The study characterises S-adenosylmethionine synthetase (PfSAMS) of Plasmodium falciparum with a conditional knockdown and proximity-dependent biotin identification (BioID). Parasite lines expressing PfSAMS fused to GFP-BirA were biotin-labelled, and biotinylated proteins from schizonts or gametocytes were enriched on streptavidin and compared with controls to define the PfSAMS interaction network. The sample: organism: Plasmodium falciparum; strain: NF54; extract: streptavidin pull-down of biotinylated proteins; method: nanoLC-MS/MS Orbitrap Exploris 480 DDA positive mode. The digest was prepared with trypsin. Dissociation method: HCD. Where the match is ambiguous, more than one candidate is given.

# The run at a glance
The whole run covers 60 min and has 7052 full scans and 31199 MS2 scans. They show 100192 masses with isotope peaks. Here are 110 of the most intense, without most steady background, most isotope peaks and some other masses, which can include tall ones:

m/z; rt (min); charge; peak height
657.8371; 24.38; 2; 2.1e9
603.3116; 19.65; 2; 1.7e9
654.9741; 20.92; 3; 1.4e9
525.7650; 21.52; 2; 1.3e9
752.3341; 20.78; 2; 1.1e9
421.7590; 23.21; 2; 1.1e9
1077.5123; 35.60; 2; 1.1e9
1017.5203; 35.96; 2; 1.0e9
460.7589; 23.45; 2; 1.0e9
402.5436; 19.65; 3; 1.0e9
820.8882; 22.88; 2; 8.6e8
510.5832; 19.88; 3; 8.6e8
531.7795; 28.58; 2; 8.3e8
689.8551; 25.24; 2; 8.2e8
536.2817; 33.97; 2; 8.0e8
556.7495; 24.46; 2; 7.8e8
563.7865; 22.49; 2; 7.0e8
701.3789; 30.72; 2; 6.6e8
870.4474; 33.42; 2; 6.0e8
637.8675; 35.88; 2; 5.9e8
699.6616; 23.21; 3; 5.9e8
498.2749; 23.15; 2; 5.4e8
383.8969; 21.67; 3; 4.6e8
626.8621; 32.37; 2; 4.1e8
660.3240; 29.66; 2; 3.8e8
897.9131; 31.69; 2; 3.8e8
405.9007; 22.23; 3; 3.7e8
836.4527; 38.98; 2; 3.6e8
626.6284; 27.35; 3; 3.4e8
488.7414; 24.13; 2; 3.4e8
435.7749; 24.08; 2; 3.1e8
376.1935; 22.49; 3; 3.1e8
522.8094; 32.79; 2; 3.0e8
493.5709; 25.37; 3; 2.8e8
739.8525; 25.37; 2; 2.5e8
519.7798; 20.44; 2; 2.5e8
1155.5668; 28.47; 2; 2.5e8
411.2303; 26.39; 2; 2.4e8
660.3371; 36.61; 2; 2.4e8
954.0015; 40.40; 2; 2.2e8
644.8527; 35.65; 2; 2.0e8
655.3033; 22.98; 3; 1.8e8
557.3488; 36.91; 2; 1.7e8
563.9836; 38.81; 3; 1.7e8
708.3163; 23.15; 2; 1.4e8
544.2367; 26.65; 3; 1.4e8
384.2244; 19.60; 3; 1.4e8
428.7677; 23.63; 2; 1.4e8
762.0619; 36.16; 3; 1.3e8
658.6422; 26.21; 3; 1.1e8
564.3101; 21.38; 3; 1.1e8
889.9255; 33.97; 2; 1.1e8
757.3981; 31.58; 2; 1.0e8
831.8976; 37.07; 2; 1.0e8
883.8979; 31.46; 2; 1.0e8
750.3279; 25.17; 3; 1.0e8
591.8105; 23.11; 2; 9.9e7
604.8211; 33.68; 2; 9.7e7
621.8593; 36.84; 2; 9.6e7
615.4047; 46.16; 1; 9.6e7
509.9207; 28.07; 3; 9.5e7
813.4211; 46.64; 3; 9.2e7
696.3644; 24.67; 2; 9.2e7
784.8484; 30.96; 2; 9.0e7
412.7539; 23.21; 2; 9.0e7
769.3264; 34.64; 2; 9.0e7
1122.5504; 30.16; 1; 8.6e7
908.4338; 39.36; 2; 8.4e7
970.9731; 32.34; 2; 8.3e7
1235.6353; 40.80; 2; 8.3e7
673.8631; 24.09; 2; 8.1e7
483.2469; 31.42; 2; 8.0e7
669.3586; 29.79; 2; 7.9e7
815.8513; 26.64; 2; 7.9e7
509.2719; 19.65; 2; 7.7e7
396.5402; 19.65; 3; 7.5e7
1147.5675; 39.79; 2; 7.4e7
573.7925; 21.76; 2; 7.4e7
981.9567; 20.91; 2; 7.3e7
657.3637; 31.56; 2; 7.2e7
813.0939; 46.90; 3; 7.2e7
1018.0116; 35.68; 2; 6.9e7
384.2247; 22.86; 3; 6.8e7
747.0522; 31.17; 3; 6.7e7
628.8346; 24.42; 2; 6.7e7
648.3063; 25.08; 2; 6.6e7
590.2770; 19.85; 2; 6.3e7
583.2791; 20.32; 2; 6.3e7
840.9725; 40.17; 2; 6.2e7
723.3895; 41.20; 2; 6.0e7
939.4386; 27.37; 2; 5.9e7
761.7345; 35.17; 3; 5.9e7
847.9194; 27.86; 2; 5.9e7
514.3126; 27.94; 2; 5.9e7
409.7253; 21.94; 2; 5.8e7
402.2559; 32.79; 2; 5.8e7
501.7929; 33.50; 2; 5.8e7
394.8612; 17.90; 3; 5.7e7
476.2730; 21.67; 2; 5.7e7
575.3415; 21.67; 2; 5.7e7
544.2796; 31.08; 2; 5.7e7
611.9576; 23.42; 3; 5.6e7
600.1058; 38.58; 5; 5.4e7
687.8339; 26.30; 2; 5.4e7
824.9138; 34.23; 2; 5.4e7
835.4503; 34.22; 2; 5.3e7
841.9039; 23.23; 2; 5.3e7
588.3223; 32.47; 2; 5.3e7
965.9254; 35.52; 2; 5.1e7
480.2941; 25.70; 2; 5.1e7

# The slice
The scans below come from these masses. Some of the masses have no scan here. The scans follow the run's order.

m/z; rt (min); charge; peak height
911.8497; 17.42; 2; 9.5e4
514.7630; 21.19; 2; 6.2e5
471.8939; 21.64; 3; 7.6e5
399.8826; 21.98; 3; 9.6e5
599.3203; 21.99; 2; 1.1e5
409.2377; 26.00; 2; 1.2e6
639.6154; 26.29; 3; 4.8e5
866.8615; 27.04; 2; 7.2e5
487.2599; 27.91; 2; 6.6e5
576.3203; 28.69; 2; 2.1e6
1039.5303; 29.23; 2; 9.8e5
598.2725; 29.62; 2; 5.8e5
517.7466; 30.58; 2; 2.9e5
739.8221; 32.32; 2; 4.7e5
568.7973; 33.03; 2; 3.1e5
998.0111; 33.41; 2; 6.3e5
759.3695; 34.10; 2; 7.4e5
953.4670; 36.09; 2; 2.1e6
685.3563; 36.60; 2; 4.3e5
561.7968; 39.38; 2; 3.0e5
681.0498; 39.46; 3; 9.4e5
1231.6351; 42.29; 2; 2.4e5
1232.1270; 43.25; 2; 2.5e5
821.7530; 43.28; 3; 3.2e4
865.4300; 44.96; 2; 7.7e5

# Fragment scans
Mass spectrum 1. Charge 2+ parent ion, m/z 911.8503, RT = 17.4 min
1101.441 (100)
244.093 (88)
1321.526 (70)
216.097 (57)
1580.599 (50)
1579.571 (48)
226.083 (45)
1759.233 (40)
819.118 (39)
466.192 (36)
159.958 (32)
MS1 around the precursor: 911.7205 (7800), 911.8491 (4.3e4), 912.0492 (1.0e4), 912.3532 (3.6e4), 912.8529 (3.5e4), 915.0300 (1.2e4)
Ranked matches: {"NEEEGYDDDTYTSER": 0.60}
Identified fragments:
mz,ion
216.097,a2
226.083,b2-H2O
244.093,b2
1101.441,y9
1321.526,y11

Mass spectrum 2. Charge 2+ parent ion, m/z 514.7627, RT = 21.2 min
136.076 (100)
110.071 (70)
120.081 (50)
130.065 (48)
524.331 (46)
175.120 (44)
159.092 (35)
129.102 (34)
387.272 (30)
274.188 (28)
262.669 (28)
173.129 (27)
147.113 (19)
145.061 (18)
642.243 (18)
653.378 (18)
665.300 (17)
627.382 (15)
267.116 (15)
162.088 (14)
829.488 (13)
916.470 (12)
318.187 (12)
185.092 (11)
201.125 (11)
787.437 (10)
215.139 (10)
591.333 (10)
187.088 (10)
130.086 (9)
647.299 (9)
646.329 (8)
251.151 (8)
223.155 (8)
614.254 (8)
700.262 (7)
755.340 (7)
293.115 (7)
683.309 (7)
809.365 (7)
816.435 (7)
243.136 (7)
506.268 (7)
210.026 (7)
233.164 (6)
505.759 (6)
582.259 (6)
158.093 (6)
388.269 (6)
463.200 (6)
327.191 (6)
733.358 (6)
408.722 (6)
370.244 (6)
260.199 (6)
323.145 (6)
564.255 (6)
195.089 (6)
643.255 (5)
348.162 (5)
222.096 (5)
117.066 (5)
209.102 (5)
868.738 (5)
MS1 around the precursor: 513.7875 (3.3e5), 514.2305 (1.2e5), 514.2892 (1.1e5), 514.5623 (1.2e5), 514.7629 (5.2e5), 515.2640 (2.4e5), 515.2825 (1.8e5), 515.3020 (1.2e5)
Ranked matches: {"(-17.03)-QTYEHIVR": 0.99}
Identified fragments:
mz,ion
110.071,H immonium
136.076,Y immonium
158.093,y1-NH3
175.120,y1
185.092,a2
223.155,HI-CO internal
251.151,HI internal
262.669,y4++
274.188,y2
293.115,YE internal
318.187,y5-H2O++
327.191,y5++
370.244,y3-NH3
387.272,y3
408.722,y6++
505.759,precursor-H2O++
524.331,y4
653.378,y5
755.340,b6
816.435,y6

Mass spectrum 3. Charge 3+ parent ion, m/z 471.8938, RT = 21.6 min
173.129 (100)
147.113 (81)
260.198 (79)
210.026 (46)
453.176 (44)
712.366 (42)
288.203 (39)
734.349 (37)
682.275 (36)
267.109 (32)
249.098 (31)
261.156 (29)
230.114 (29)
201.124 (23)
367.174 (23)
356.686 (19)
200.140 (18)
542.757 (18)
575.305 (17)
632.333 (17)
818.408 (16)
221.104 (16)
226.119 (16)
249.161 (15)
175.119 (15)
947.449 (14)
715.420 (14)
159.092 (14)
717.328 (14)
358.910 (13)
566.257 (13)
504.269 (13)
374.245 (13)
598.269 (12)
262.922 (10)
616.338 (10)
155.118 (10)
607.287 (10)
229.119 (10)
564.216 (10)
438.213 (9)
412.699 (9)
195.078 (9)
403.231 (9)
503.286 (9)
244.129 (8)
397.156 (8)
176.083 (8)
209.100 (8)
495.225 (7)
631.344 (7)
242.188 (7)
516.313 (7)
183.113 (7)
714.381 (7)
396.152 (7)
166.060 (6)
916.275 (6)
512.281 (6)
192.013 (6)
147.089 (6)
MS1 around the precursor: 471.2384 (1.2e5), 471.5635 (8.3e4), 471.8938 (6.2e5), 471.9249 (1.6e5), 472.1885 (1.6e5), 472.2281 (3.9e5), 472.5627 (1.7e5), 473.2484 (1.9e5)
Ranked matches: {"TVEHEWEELNK": 0.99}
Identified fragments:
mz,ion
147.113,y1
159.092,W immonium
173.129,a2
183.113,b2-H2O
201.124,b2
244.129,y2-NH3
261.156,y2
374.245,y3
396.152,EHE internal
438.213,y10+++
495.225,VEHE internal
503.286,y4
542.757,y8++
598.269,y9-H2O++
607.287,y9++
632.333,y5
818.408,y6
947.449,y7

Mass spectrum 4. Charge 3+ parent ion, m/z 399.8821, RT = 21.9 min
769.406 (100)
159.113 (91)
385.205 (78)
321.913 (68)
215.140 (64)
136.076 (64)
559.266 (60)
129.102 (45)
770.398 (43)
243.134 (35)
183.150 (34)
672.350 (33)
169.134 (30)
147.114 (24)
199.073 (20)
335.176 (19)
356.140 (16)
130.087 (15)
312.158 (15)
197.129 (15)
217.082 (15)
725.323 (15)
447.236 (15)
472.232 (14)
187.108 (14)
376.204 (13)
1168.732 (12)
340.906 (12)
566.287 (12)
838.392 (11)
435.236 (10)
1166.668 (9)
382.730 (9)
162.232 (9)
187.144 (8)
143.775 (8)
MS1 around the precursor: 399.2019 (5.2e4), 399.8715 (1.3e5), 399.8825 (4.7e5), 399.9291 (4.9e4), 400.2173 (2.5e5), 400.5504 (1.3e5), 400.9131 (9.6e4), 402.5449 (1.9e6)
Ranked matches: {"LESVPISHMGK": 0.99}
Identified fragments:
mz,ion
129.102,y1-H2O
130.087,y1-NH3
147.114,y1
169.134,VP-CO internal
187.108,y2-NH3
197.129,VP internal
199.073,ES-H2O internal
215.140,a2
217.082,ES internal
243.134,b2
312.158,b3-H2O
335.176,y3
356.140,SHM internal
376.204,y7-H2O++
385.205,y7++
435.236,PISH internal
472.232,y4
559.266,y5
672.350,y6
769.406,y7

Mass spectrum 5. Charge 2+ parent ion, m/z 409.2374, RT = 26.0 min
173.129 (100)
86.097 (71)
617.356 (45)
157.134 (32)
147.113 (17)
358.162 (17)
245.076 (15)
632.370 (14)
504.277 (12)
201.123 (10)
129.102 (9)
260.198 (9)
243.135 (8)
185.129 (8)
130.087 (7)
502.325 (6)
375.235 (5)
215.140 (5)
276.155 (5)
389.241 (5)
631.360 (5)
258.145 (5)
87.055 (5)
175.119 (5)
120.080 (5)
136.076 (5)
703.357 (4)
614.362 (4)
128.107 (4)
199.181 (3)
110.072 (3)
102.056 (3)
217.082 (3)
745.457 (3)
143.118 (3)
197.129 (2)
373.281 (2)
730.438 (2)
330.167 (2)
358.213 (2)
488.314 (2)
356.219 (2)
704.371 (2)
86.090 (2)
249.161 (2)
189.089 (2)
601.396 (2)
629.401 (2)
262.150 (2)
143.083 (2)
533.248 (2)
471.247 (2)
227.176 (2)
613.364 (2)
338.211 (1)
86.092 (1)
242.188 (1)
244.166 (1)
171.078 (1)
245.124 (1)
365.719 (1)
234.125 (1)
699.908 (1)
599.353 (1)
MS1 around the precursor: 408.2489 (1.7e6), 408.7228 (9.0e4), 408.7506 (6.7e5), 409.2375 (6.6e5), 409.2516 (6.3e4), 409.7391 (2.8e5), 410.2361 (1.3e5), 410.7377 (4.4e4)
Ranked matches: {"SIDELIK": 0.90}
Identified fragments:
mz,ion
86.097,L/I immonium
102.056,E immonium
129.102,y1-H2O
130.087,y1-NH3
147.113,y1
173.129,a2
199.181,LI-CO internal
201.123,b2
215.140,EL-CO internal
217.082,DE-CO internal
227.176,LI internal
242.188,y2-H2O
243.135,EL internal
245.076,DE internal
260.198,y2
338.211,ELI-H2O internal
356.219,ELI internal
358.162,IDE internal
365.719,y6++
373.281,y3
471.247,IDEL internal
502.325,y4
617.356,y5
730.438,y6

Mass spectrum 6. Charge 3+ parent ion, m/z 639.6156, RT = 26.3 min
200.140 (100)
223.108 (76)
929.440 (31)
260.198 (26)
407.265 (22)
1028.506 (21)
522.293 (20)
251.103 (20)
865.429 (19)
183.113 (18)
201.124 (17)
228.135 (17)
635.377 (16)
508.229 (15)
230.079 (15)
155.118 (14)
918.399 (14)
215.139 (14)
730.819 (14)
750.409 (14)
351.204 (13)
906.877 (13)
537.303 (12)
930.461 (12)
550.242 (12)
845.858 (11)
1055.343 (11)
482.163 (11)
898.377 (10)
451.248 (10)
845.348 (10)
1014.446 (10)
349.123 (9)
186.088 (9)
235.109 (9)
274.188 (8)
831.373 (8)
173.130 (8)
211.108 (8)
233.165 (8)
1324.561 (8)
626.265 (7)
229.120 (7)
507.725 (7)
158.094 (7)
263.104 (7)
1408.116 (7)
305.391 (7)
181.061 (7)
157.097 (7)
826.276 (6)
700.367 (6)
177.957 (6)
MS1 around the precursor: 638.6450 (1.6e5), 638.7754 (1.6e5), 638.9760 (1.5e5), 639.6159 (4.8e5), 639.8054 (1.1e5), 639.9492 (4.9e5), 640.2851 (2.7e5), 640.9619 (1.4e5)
Ranked matches: {"NINDHDNDNDDIDFIK": 0.99}
Identified fragments:
mz,ion
200.140,a2
211.108,b2-NH3
228.135,b2
260.198,y2
407.265,y3
482.163,NDHD internal
522.293,y4
635.377,y5
730.819,y12++
750.409,y6
845.348,y14++
865.429,y7

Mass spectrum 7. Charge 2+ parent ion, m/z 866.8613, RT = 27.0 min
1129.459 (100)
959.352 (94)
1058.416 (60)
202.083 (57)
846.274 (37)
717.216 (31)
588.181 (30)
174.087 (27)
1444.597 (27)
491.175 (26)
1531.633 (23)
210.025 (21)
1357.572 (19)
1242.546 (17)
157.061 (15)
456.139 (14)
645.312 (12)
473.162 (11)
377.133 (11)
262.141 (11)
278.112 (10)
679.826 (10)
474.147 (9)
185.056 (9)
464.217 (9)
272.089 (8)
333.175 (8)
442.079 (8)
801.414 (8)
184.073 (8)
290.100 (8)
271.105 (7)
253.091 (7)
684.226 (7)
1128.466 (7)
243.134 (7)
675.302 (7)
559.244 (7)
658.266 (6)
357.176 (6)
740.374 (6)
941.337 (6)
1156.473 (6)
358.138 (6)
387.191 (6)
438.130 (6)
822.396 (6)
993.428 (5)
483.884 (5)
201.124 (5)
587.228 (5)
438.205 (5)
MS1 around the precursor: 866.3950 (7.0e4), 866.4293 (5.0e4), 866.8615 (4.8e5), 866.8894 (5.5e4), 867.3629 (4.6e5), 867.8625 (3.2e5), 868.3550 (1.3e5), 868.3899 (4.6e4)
Ranked matches: no reliable match

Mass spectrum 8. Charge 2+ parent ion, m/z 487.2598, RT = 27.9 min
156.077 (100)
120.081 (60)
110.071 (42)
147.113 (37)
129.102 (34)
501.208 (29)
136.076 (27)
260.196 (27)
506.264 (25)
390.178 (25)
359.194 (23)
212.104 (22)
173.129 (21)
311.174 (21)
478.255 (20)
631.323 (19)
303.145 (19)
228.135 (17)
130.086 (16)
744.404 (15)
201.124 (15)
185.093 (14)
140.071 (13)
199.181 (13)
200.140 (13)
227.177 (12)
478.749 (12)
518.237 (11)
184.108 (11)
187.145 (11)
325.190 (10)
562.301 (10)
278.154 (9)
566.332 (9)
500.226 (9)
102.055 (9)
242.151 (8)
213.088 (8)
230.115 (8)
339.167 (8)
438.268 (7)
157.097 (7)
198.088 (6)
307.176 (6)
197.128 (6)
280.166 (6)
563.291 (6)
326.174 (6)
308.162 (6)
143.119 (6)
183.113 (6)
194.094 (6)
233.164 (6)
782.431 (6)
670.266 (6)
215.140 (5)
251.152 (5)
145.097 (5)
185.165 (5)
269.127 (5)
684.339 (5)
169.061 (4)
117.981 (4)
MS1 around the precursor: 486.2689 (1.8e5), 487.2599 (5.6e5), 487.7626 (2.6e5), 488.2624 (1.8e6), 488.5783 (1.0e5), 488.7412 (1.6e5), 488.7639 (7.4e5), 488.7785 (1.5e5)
Ranked matches: {"QTLLQSFH": 0.99}
Identified fragments:
mz,ion
110.071,H immonium
120.081,F immonium
156.077,y1
187.145,TL-CO internal
197.128,TL-H2O internal
199.181,LL-CO internal
212.104,b2-H2O
213.088,b2-NH3
215.140,TL internal
227.177,LL internal
230.115,b2
242.151,LQ internal
303.145,y2
325.190,b3-H2O
326.174,b3-NH3
390.178,y3
438.268,b4-H2O
478.255,precursor-H2O++
478.749,precursor-NH3++
500.226,y4-H2O
501.208,y4-NH3
518.237,y4
566.332,b5-H2O
631.323,y5
744.404,y6

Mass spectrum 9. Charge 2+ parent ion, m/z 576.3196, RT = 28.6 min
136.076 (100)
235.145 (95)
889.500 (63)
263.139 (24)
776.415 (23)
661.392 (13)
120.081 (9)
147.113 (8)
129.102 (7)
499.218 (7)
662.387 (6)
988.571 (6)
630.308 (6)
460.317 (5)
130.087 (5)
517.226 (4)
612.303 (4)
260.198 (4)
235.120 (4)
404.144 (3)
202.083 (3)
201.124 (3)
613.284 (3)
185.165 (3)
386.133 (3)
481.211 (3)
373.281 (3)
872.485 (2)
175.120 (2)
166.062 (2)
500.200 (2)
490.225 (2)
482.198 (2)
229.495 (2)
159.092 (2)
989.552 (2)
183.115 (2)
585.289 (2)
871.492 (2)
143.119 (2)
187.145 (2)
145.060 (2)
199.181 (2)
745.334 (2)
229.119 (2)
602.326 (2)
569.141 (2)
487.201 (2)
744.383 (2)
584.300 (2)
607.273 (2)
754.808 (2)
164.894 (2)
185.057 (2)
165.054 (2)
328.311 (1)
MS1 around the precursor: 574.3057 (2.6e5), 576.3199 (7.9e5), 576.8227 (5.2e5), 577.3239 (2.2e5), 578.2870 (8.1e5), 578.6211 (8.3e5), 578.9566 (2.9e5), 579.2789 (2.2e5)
Ranked matches: {"YVLDSNSLIK": 0.99}
Identified fragments:
mz,ion
129.102,y1-H2O
130.087,y1-NH3
136.076,Y immonium
147.113,y1
183.115,SL-H2O internal
201.124,SL internal
202.083,SN internal
229.119,LD internal
235.145,a2
260.198,y2
263.139,b2
373.281,y3
404.144,DSNS internal
460.317,y4
661.392,y6
776.415,y7
871.492,y8-H2O
872.485,y8-NH3
889.500,y8
988.571,y9

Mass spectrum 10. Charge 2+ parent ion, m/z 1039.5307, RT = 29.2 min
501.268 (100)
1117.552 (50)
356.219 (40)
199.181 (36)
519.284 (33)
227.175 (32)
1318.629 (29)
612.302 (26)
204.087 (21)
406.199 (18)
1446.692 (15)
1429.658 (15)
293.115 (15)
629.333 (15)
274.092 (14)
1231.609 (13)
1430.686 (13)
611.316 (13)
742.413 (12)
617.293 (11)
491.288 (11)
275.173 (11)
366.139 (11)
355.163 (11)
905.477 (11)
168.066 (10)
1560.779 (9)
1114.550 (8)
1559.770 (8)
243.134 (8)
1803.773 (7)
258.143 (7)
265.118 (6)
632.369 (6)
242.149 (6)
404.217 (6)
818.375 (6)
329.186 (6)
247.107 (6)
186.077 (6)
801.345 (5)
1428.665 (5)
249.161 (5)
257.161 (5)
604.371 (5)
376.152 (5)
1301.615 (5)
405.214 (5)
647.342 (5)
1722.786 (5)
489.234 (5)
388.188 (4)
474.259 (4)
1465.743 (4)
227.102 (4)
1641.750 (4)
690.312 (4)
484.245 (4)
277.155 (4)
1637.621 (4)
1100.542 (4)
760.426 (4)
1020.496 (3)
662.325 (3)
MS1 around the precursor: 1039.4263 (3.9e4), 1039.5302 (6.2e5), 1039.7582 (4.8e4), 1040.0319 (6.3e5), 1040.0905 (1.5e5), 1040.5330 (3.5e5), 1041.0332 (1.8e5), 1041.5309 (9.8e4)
Ranked matches: {"LIEYIQSNPDYIQPEQK": 0.99}
Identified fragments:
mz,ion
199.181,a2
227.102,PE internal
227.175,b2
242.149,IQ internal
243.134,IE internal
249.161,YI-CO internal
257.161,y2-H2O
258.143,y2-NH3
265.118,EY-CO internal
275.173,y2
277.155,YI internal
293.115,EY internal
329.186,IQS internal
355.163,QPE internal
356.219,b3
376.152,PDY internal
388.188,IEY-H2O internal
404.217,y3
405.214,YIQ internal
406.199,IEY internal
484.245,y4-NH3
489.234,PDYI internal
491.288,a4
501.268,y4
519.284,b4
604.371,a5
611.316,y5-H2O
612.302,y5-NH3
617.293,PDYIQ internal
629.333,y5
632.369,b5
742.413,y6
760.426,b6
905.477,y7
1020.496,y8
1100.542,y9-NH3
1117.552,y9
1231.609,y10
1301.615,y11-NH3
1318.629,y11
1428.665,y12-H2O
1429.658,y12-NH3
1446.692,y12
1559.770,y13
1560.779,b13-NH3

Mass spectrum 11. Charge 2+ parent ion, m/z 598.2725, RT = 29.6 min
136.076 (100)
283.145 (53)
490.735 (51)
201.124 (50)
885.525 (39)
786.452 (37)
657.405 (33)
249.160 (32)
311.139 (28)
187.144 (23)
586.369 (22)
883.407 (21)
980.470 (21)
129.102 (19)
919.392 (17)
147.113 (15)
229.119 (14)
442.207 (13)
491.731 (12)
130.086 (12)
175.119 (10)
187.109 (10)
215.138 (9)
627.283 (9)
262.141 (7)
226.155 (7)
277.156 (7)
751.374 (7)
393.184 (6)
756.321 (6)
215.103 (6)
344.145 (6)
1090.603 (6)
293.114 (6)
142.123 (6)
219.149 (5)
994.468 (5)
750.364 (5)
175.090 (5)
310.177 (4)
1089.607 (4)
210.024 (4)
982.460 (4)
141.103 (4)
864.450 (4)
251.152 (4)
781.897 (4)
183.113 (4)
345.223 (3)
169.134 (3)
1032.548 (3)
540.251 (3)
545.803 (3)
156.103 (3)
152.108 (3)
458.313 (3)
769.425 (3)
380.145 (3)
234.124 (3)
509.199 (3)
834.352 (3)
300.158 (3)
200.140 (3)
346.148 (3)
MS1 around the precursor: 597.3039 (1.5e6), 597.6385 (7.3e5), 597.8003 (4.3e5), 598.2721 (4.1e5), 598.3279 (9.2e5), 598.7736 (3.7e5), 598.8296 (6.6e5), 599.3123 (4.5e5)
Ranked matches: {"YLYESFMDK": 0.98}
Identified fragments:
mz,ion
129.102,y1-H2O
130.086,y1-NH3
136.076,Y immonium
147.113,y1
249.160,a2
262.141,y2
277.156,b2
380.145,YES internal
393.184,y3
540.251,y4
627.283,y5
756.321,y6
919.392,y7

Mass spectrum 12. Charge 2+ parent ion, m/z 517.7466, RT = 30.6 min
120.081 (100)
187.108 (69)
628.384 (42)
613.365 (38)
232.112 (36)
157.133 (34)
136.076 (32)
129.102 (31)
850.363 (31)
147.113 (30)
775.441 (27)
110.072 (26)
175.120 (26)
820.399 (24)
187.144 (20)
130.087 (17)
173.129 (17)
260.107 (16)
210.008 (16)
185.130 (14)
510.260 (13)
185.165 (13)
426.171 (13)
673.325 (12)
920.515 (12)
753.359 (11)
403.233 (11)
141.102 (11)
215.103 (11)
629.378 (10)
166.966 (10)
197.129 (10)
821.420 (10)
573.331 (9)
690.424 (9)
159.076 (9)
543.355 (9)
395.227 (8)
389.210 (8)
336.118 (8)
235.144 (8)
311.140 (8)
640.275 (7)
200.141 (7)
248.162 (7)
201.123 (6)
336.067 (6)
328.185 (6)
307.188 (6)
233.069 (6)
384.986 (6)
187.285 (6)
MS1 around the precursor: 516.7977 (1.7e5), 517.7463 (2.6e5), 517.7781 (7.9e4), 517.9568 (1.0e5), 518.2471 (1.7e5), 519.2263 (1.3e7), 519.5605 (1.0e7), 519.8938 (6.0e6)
Ranked matches: {"DVFYDFTK": 0.99}
Identified fragments:
mz,ion
120.081,F immonium
129.102,y1-H2O
130.087,y1-NH3
136.076,Y immonium
147.113,y1
187.108,a2
215.103,b2
248.162,y2
395.227,y3
426.171,FYD internal
510.260,y4
673.325,y5
820.399,y6

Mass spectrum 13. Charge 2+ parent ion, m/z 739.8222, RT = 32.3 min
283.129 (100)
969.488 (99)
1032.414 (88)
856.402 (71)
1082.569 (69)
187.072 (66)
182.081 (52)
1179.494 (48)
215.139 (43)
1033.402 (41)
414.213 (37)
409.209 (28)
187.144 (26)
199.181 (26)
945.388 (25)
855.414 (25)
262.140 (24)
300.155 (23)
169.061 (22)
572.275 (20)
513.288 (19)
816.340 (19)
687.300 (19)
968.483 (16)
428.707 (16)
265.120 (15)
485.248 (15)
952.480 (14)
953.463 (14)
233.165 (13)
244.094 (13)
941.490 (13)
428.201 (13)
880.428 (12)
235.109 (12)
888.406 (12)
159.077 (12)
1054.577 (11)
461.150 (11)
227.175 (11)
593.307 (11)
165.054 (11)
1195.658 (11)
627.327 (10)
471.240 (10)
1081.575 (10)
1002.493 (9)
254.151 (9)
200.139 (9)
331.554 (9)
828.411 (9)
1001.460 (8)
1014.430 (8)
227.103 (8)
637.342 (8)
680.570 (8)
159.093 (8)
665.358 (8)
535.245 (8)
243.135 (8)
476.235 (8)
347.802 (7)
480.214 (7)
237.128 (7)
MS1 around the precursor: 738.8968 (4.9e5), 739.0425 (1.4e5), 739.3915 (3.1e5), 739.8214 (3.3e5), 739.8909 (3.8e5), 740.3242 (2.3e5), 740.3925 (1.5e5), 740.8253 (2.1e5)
Ranked matches: {"EGLFSEEDYFDK": 0.99}
Identified fragments:
mz,ion
159.077,a2
169.061,b2-H2O
187.072,b2
262.140,y2
300.155,b3
409.209,y3
461.150,SEED internal
572.275,y4
687.300,y5
816.340,y6
945.388,y7
1032.414,y8
1179.494,y9

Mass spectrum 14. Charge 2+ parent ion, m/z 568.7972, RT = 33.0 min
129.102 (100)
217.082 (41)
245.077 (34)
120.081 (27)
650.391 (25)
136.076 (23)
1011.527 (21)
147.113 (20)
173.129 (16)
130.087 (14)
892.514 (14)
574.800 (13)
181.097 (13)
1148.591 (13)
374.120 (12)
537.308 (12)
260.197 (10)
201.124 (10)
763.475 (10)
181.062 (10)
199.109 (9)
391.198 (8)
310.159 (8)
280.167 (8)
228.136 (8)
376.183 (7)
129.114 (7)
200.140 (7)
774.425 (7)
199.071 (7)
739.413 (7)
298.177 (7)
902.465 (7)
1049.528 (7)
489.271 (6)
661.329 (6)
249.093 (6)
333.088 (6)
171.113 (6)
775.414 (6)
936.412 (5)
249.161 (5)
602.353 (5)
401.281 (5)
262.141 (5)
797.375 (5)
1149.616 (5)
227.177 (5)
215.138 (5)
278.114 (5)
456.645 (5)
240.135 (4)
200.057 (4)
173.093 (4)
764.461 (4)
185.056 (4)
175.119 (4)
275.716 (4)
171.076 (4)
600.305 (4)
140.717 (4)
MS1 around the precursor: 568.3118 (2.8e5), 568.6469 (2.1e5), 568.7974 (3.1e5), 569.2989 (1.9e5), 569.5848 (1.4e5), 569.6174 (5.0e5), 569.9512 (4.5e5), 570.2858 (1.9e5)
Ranked matches: {"DEEILNYLK": 0.99}
Identified fragments:
mz,ion
129.102,y1-H2O
130.087,y1-NH3
136.076,Y immonium
147.113,y1
217.082,a2
245.077,b2
260.197,y2
374.120,b3
391.198,LNY internal
537.308,y4
650.391,y5
763.475,y6
892.514,y7

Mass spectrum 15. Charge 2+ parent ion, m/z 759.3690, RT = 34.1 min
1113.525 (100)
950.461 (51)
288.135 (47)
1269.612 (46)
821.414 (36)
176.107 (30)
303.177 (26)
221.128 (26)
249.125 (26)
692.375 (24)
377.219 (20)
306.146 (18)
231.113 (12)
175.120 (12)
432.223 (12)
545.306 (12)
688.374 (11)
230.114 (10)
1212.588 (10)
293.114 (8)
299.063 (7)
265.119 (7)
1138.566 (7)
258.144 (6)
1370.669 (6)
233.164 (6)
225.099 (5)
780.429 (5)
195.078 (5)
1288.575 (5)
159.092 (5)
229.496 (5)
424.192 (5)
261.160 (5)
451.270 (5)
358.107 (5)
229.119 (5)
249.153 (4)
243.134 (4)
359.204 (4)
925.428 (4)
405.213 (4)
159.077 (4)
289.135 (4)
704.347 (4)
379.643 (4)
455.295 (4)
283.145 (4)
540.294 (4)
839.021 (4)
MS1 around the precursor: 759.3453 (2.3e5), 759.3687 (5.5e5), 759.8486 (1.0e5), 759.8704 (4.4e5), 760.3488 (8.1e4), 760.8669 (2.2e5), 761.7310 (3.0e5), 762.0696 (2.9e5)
Ranked matches: {"FTGVYEEFIEGAR": 0.99}
Identified fragments:
mz,ion
159.077,TG internal
175.120,y1
221.128,a2
231.113,b2-H2O
233.164,FI-CO internal
243.134,IE internal
249.125,b2
258.144,TGV internal
261.160,FI internal
265.119,YE-CO internal
288.135,b3-H2O
293.114,YE internal
303.177,y3
306.146,b3
377.219,a4
405.213,b4
432.223,y4
545.306,y5
692.375,y6
821.414,y7
950.461,y8
1113.525,y9
1212.588,y10
1269.612,y11
1370.669,y12

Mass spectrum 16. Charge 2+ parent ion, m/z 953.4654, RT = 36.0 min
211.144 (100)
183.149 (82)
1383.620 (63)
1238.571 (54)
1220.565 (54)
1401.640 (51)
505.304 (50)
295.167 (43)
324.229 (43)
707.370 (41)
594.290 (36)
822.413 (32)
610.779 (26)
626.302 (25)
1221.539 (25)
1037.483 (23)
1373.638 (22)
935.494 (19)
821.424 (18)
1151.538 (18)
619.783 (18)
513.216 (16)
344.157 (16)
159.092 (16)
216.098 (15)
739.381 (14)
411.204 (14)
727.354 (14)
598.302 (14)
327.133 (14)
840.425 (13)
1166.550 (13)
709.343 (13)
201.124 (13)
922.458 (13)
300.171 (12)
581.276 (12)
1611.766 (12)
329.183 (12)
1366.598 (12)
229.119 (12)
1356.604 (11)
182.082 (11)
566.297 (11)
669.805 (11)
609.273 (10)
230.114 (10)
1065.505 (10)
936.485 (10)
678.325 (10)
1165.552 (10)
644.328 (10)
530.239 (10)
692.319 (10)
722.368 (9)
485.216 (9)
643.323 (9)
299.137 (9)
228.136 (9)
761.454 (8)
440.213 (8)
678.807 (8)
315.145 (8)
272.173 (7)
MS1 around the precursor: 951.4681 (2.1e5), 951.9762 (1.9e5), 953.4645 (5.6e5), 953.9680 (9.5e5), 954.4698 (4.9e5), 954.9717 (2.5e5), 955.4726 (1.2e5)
Ranked matches: {"DIVEHINTDNSYPLLY": 0.99}
Identified fragments:
mz,ion
182.082,y1
183.149,PL-CO internal
201.124,a2
211.144,PL internal
216.098,NT internal
228.136,IN internal
229.119,b2
295.167,y2
324.229,PLL internal
329.183,INT internal
505.304,y4
566.297,a5
594.290,b5
610.779,b11-H2O++
619.783,b11++
692.319,b12-H2O++
707.370,b6
821.424,b7
922.458,b8
1037.483,b9
1151.538,b10
1220.565,b11-H2O
1221.539,b11-NH3
1238.571,b11
1373.638,a12
1383.620,b12-H2O
1401.640,b12
1611.766,b14

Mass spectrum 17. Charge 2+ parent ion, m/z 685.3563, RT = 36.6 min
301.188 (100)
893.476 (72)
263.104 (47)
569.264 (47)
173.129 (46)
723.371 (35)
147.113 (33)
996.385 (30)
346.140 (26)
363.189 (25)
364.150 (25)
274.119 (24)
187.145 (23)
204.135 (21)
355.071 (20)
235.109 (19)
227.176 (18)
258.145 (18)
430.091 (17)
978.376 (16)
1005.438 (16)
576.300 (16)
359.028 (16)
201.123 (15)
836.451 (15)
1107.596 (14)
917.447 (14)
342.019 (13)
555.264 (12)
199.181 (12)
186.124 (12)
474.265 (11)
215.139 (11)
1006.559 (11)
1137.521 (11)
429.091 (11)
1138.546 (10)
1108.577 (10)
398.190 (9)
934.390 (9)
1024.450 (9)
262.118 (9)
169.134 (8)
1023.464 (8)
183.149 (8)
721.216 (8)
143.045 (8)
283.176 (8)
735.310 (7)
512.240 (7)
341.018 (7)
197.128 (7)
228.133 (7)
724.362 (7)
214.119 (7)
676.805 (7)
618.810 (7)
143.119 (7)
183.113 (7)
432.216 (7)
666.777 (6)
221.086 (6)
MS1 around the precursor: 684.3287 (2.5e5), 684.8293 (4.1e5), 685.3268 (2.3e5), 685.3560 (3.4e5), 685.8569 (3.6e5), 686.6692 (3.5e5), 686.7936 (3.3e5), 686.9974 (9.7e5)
Ranked matches: {"FDTLGIFNVSEK": 0.99}
Identified fragments:
mz,ion
147.113,y1
235.109,a2
258.145,y2-H2O
263.104,b2
346.140,b3-H2O
363.189,y3
364.150,b3
576.300,y5
723.371,y6
836.451,y7
893.476,y8
1006.559,y9
1107.596,y10

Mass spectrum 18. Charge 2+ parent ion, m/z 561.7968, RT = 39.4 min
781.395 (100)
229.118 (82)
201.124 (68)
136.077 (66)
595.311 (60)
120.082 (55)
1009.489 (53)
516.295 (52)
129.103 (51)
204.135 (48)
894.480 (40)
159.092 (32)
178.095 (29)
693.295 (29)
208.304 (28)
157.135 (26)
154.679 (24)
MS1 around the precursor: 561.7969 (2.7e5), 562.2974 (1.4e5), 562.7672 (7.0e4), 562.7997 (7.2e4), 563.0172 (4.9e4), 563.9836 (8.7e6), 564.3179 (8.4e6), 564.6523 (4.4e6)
Ranked matches: {"IDIWDYLGK": 0.99}
Identified fragments:
mz,ion
129.103,y1-H2O
136.077,Y immonium
159.092,W immonium
201.124,a2
204.135,y2
229.118,b2
595.311,y5
781.395,y6
894.480,y7
1009.489,y8

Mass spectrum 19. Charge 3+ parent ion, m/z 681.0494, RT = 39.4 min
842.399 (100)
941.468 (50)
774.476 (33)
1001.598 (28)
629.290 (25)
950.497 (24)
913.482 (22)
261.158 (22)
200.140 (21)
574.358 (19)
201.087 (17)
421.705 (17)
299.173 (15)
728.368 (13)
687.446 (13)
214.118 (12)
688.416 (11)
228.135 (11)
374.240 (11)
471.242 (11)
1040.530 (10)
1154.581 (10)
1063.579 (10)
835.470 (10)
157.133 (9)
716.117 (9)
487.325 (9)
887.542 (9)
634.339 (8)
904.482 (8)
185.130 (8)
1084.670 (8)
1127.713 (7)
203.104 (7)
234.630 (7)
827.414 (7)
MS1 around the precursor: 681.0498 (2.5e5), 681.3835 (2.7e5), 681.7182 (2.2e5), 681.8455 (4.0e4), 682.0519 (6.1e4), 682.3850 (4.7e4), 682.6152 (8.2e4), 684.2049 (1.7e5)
Ranked matches: {"LRDEDVNVVNLSISLLNK": 0.99}
Identified fragments:
mz,ion
200.140,NL-CO internal
214.118,VN internal
228.135,NL internal
261.158,y2
374.240,y3
421.705,b7++
471.242,b8++
487.325,y4
574.358,y5
629.290,b5
634.339,b11++
687.446,y6
728.368,b6
774.476,y7
842.399,b7
887.542,y8
941.468,b8
1001.598,y9
1040.530,b9
1154.581,b10

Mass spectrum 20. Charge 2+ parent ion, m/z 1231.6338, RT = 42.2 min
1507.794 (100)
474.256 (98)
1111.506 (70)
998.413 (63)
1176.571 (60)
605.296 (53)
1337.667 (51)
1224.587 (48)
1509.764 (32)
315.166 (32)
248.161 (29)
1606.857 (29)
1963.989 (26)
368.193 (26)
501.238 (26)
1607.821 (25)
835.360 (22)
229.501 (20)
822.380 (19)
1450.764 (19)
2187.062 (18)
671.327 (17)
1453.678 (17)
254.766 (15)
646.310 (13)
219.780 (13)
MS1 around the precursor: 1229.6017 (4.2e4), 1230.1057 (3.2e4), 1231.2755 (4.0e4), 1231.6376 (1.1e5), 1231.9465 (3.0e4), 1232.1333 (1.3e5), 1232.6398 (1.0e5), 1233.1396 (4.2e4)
Ranked matches: {"LNGTLDQNVGILILYDDMPETK": 0.99}
Identified fragments:
mz,ion
248.161,y2
368.193,b4-H2O
474.256,y4
605.296,y5
835.360,y7
998.413,y8
1111.506,y9
1224.587,y10
1337.667,y11
1450.764,y12
1507.794,y13
1606.857,y14
1963.989,y17

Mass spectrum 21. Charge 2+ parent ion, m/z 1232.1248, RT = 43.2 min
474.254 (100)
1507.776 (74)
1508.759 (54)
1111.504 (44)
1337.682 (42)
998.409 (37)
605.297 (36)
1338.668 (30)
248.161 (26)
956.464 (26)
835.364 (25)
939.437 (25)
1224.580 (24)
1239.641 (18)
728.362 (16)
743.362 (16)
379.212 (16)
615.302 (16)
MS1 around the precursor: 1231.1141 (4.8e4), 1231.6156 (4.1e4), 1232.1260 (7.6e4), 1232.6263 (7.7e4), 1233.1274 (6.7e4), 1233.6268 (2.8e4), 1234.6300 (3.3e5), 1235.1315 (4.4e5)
Compared with scan 20, this peptide measures about 0.98 Da heavier. Shared peaks include that scan's y4, y5, y7, y8, y9, y10, y11 and y13.
Ranked matches: {"LN(+0.98)GTLDQNVGILILYDDMPETK": 0.90}
Identified fragments:
mz,ion
248.161,y2
474.254,y4
605.297,y5
615.302,b6
743.362,b7
835.364,y7
939.437,b9-NH3
956.464,b9
998.409,y8
1111.504,y9
1224.580,y10
1239.641,b12
1337.682,y11
1507.776,y13

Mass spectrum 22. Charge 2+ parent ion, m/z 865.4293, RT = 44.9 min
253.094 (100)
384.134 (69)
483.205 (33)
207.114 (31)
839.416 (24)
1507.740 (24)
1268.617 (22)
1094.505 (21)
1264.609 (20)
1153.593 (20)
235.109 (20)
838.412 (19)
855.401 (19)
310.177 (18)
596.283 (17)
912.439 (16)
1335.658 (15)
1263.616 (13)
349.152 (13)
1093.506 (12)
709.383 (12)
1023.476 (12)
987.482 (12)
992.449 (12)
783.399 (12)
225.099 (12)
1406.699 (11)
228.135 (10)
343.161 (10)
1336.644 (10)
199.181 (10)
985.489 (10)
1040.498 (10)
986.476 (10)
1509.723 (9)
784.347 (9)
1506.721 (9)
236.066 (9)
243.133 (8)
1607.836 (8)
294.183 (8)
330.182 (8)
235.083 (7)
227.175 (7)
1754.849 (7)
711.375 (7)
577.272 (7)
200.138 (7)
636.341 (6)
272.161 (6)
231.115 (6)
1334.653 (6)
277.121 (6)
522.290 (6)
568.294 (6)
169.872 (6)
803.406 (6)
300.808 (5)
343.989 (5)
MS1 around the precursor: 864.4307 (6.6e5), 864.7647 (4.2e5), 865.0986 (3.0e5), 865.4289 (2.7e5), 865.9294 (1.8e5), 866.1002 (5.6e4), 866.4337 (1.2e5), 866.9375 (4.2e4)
Ranked matches: {"SFNLDLQEFNDLFK": 0.99}
Identified fragments:
mz,ion
207.114,a2
235.109,b2
294.183,y2
343.161,NLD internal
349.152,b3
522.290,y4
568.294,y9-H2O++
577.272,b5
636.341,y5
783.399,y6
912.439,y7
1023.476,y8-NH3
1040.498,y8
1094.505,b9
1153.593,y9
1268.617,y10
Probable second peptide in the scan: DHMVLLEFVTAAGITHGMDELYK, charge 3, m/z 864.10; its peaks: b2 253.094, y2 310.177, b3 384.134, b4 483.205, b5 596.283, b7 838.412, b8 985.489, y8 992.449, y9 1093.506, y14 1506.721

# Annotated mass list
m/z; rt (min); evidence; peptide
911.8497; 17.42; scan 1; NEEEGYDDDTYTSER (uncertain)
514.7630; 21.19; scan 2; (-17.03)-QTYEHIVR
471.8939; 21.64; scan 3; TVEHEWEELNK
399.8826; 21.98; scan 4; LESVPISHMGK
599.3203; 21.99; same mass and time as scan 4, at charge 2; LESVPISHMGK
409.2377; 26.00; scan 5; SIDELIK
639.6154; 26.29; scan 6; NINDHDNDNDDIDFIK
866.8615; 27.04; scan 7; no label
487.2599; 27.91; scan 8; QTLLQSFH
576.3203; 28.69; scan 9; YVLDSNSLIK
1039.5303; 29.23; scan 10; LIEYIQSNPDYIQPEQK
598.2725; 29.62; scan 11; YLYESFMDK
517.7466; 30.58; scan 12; DVFYDFTK
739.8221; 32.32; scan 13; EGLFSEEDYFDK
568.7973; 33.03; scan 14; DEEILNYLK
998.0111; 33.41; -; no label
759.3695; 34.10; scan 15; FTGVYEEFIEGAR
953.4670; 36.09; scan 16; DIVEHINTDNSYPLLY
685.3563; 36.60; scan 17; FDTLGIFNVSEK
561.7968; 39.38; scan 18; IDIWDYLGK
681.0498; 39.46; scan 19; LRDEDVNVVNLSISLLNK
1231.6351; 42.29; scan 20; LNGTLDQNVGILILYDDMPETK
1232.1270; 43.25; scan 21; LN(+0.98)GTLDQNVGILILYDDMPETK
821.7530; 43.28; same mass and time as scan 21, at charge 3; LN(+0.98)GTLDQNVGILILYDDMPETK
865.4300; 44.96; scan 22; SFNLDLQEFNDLFK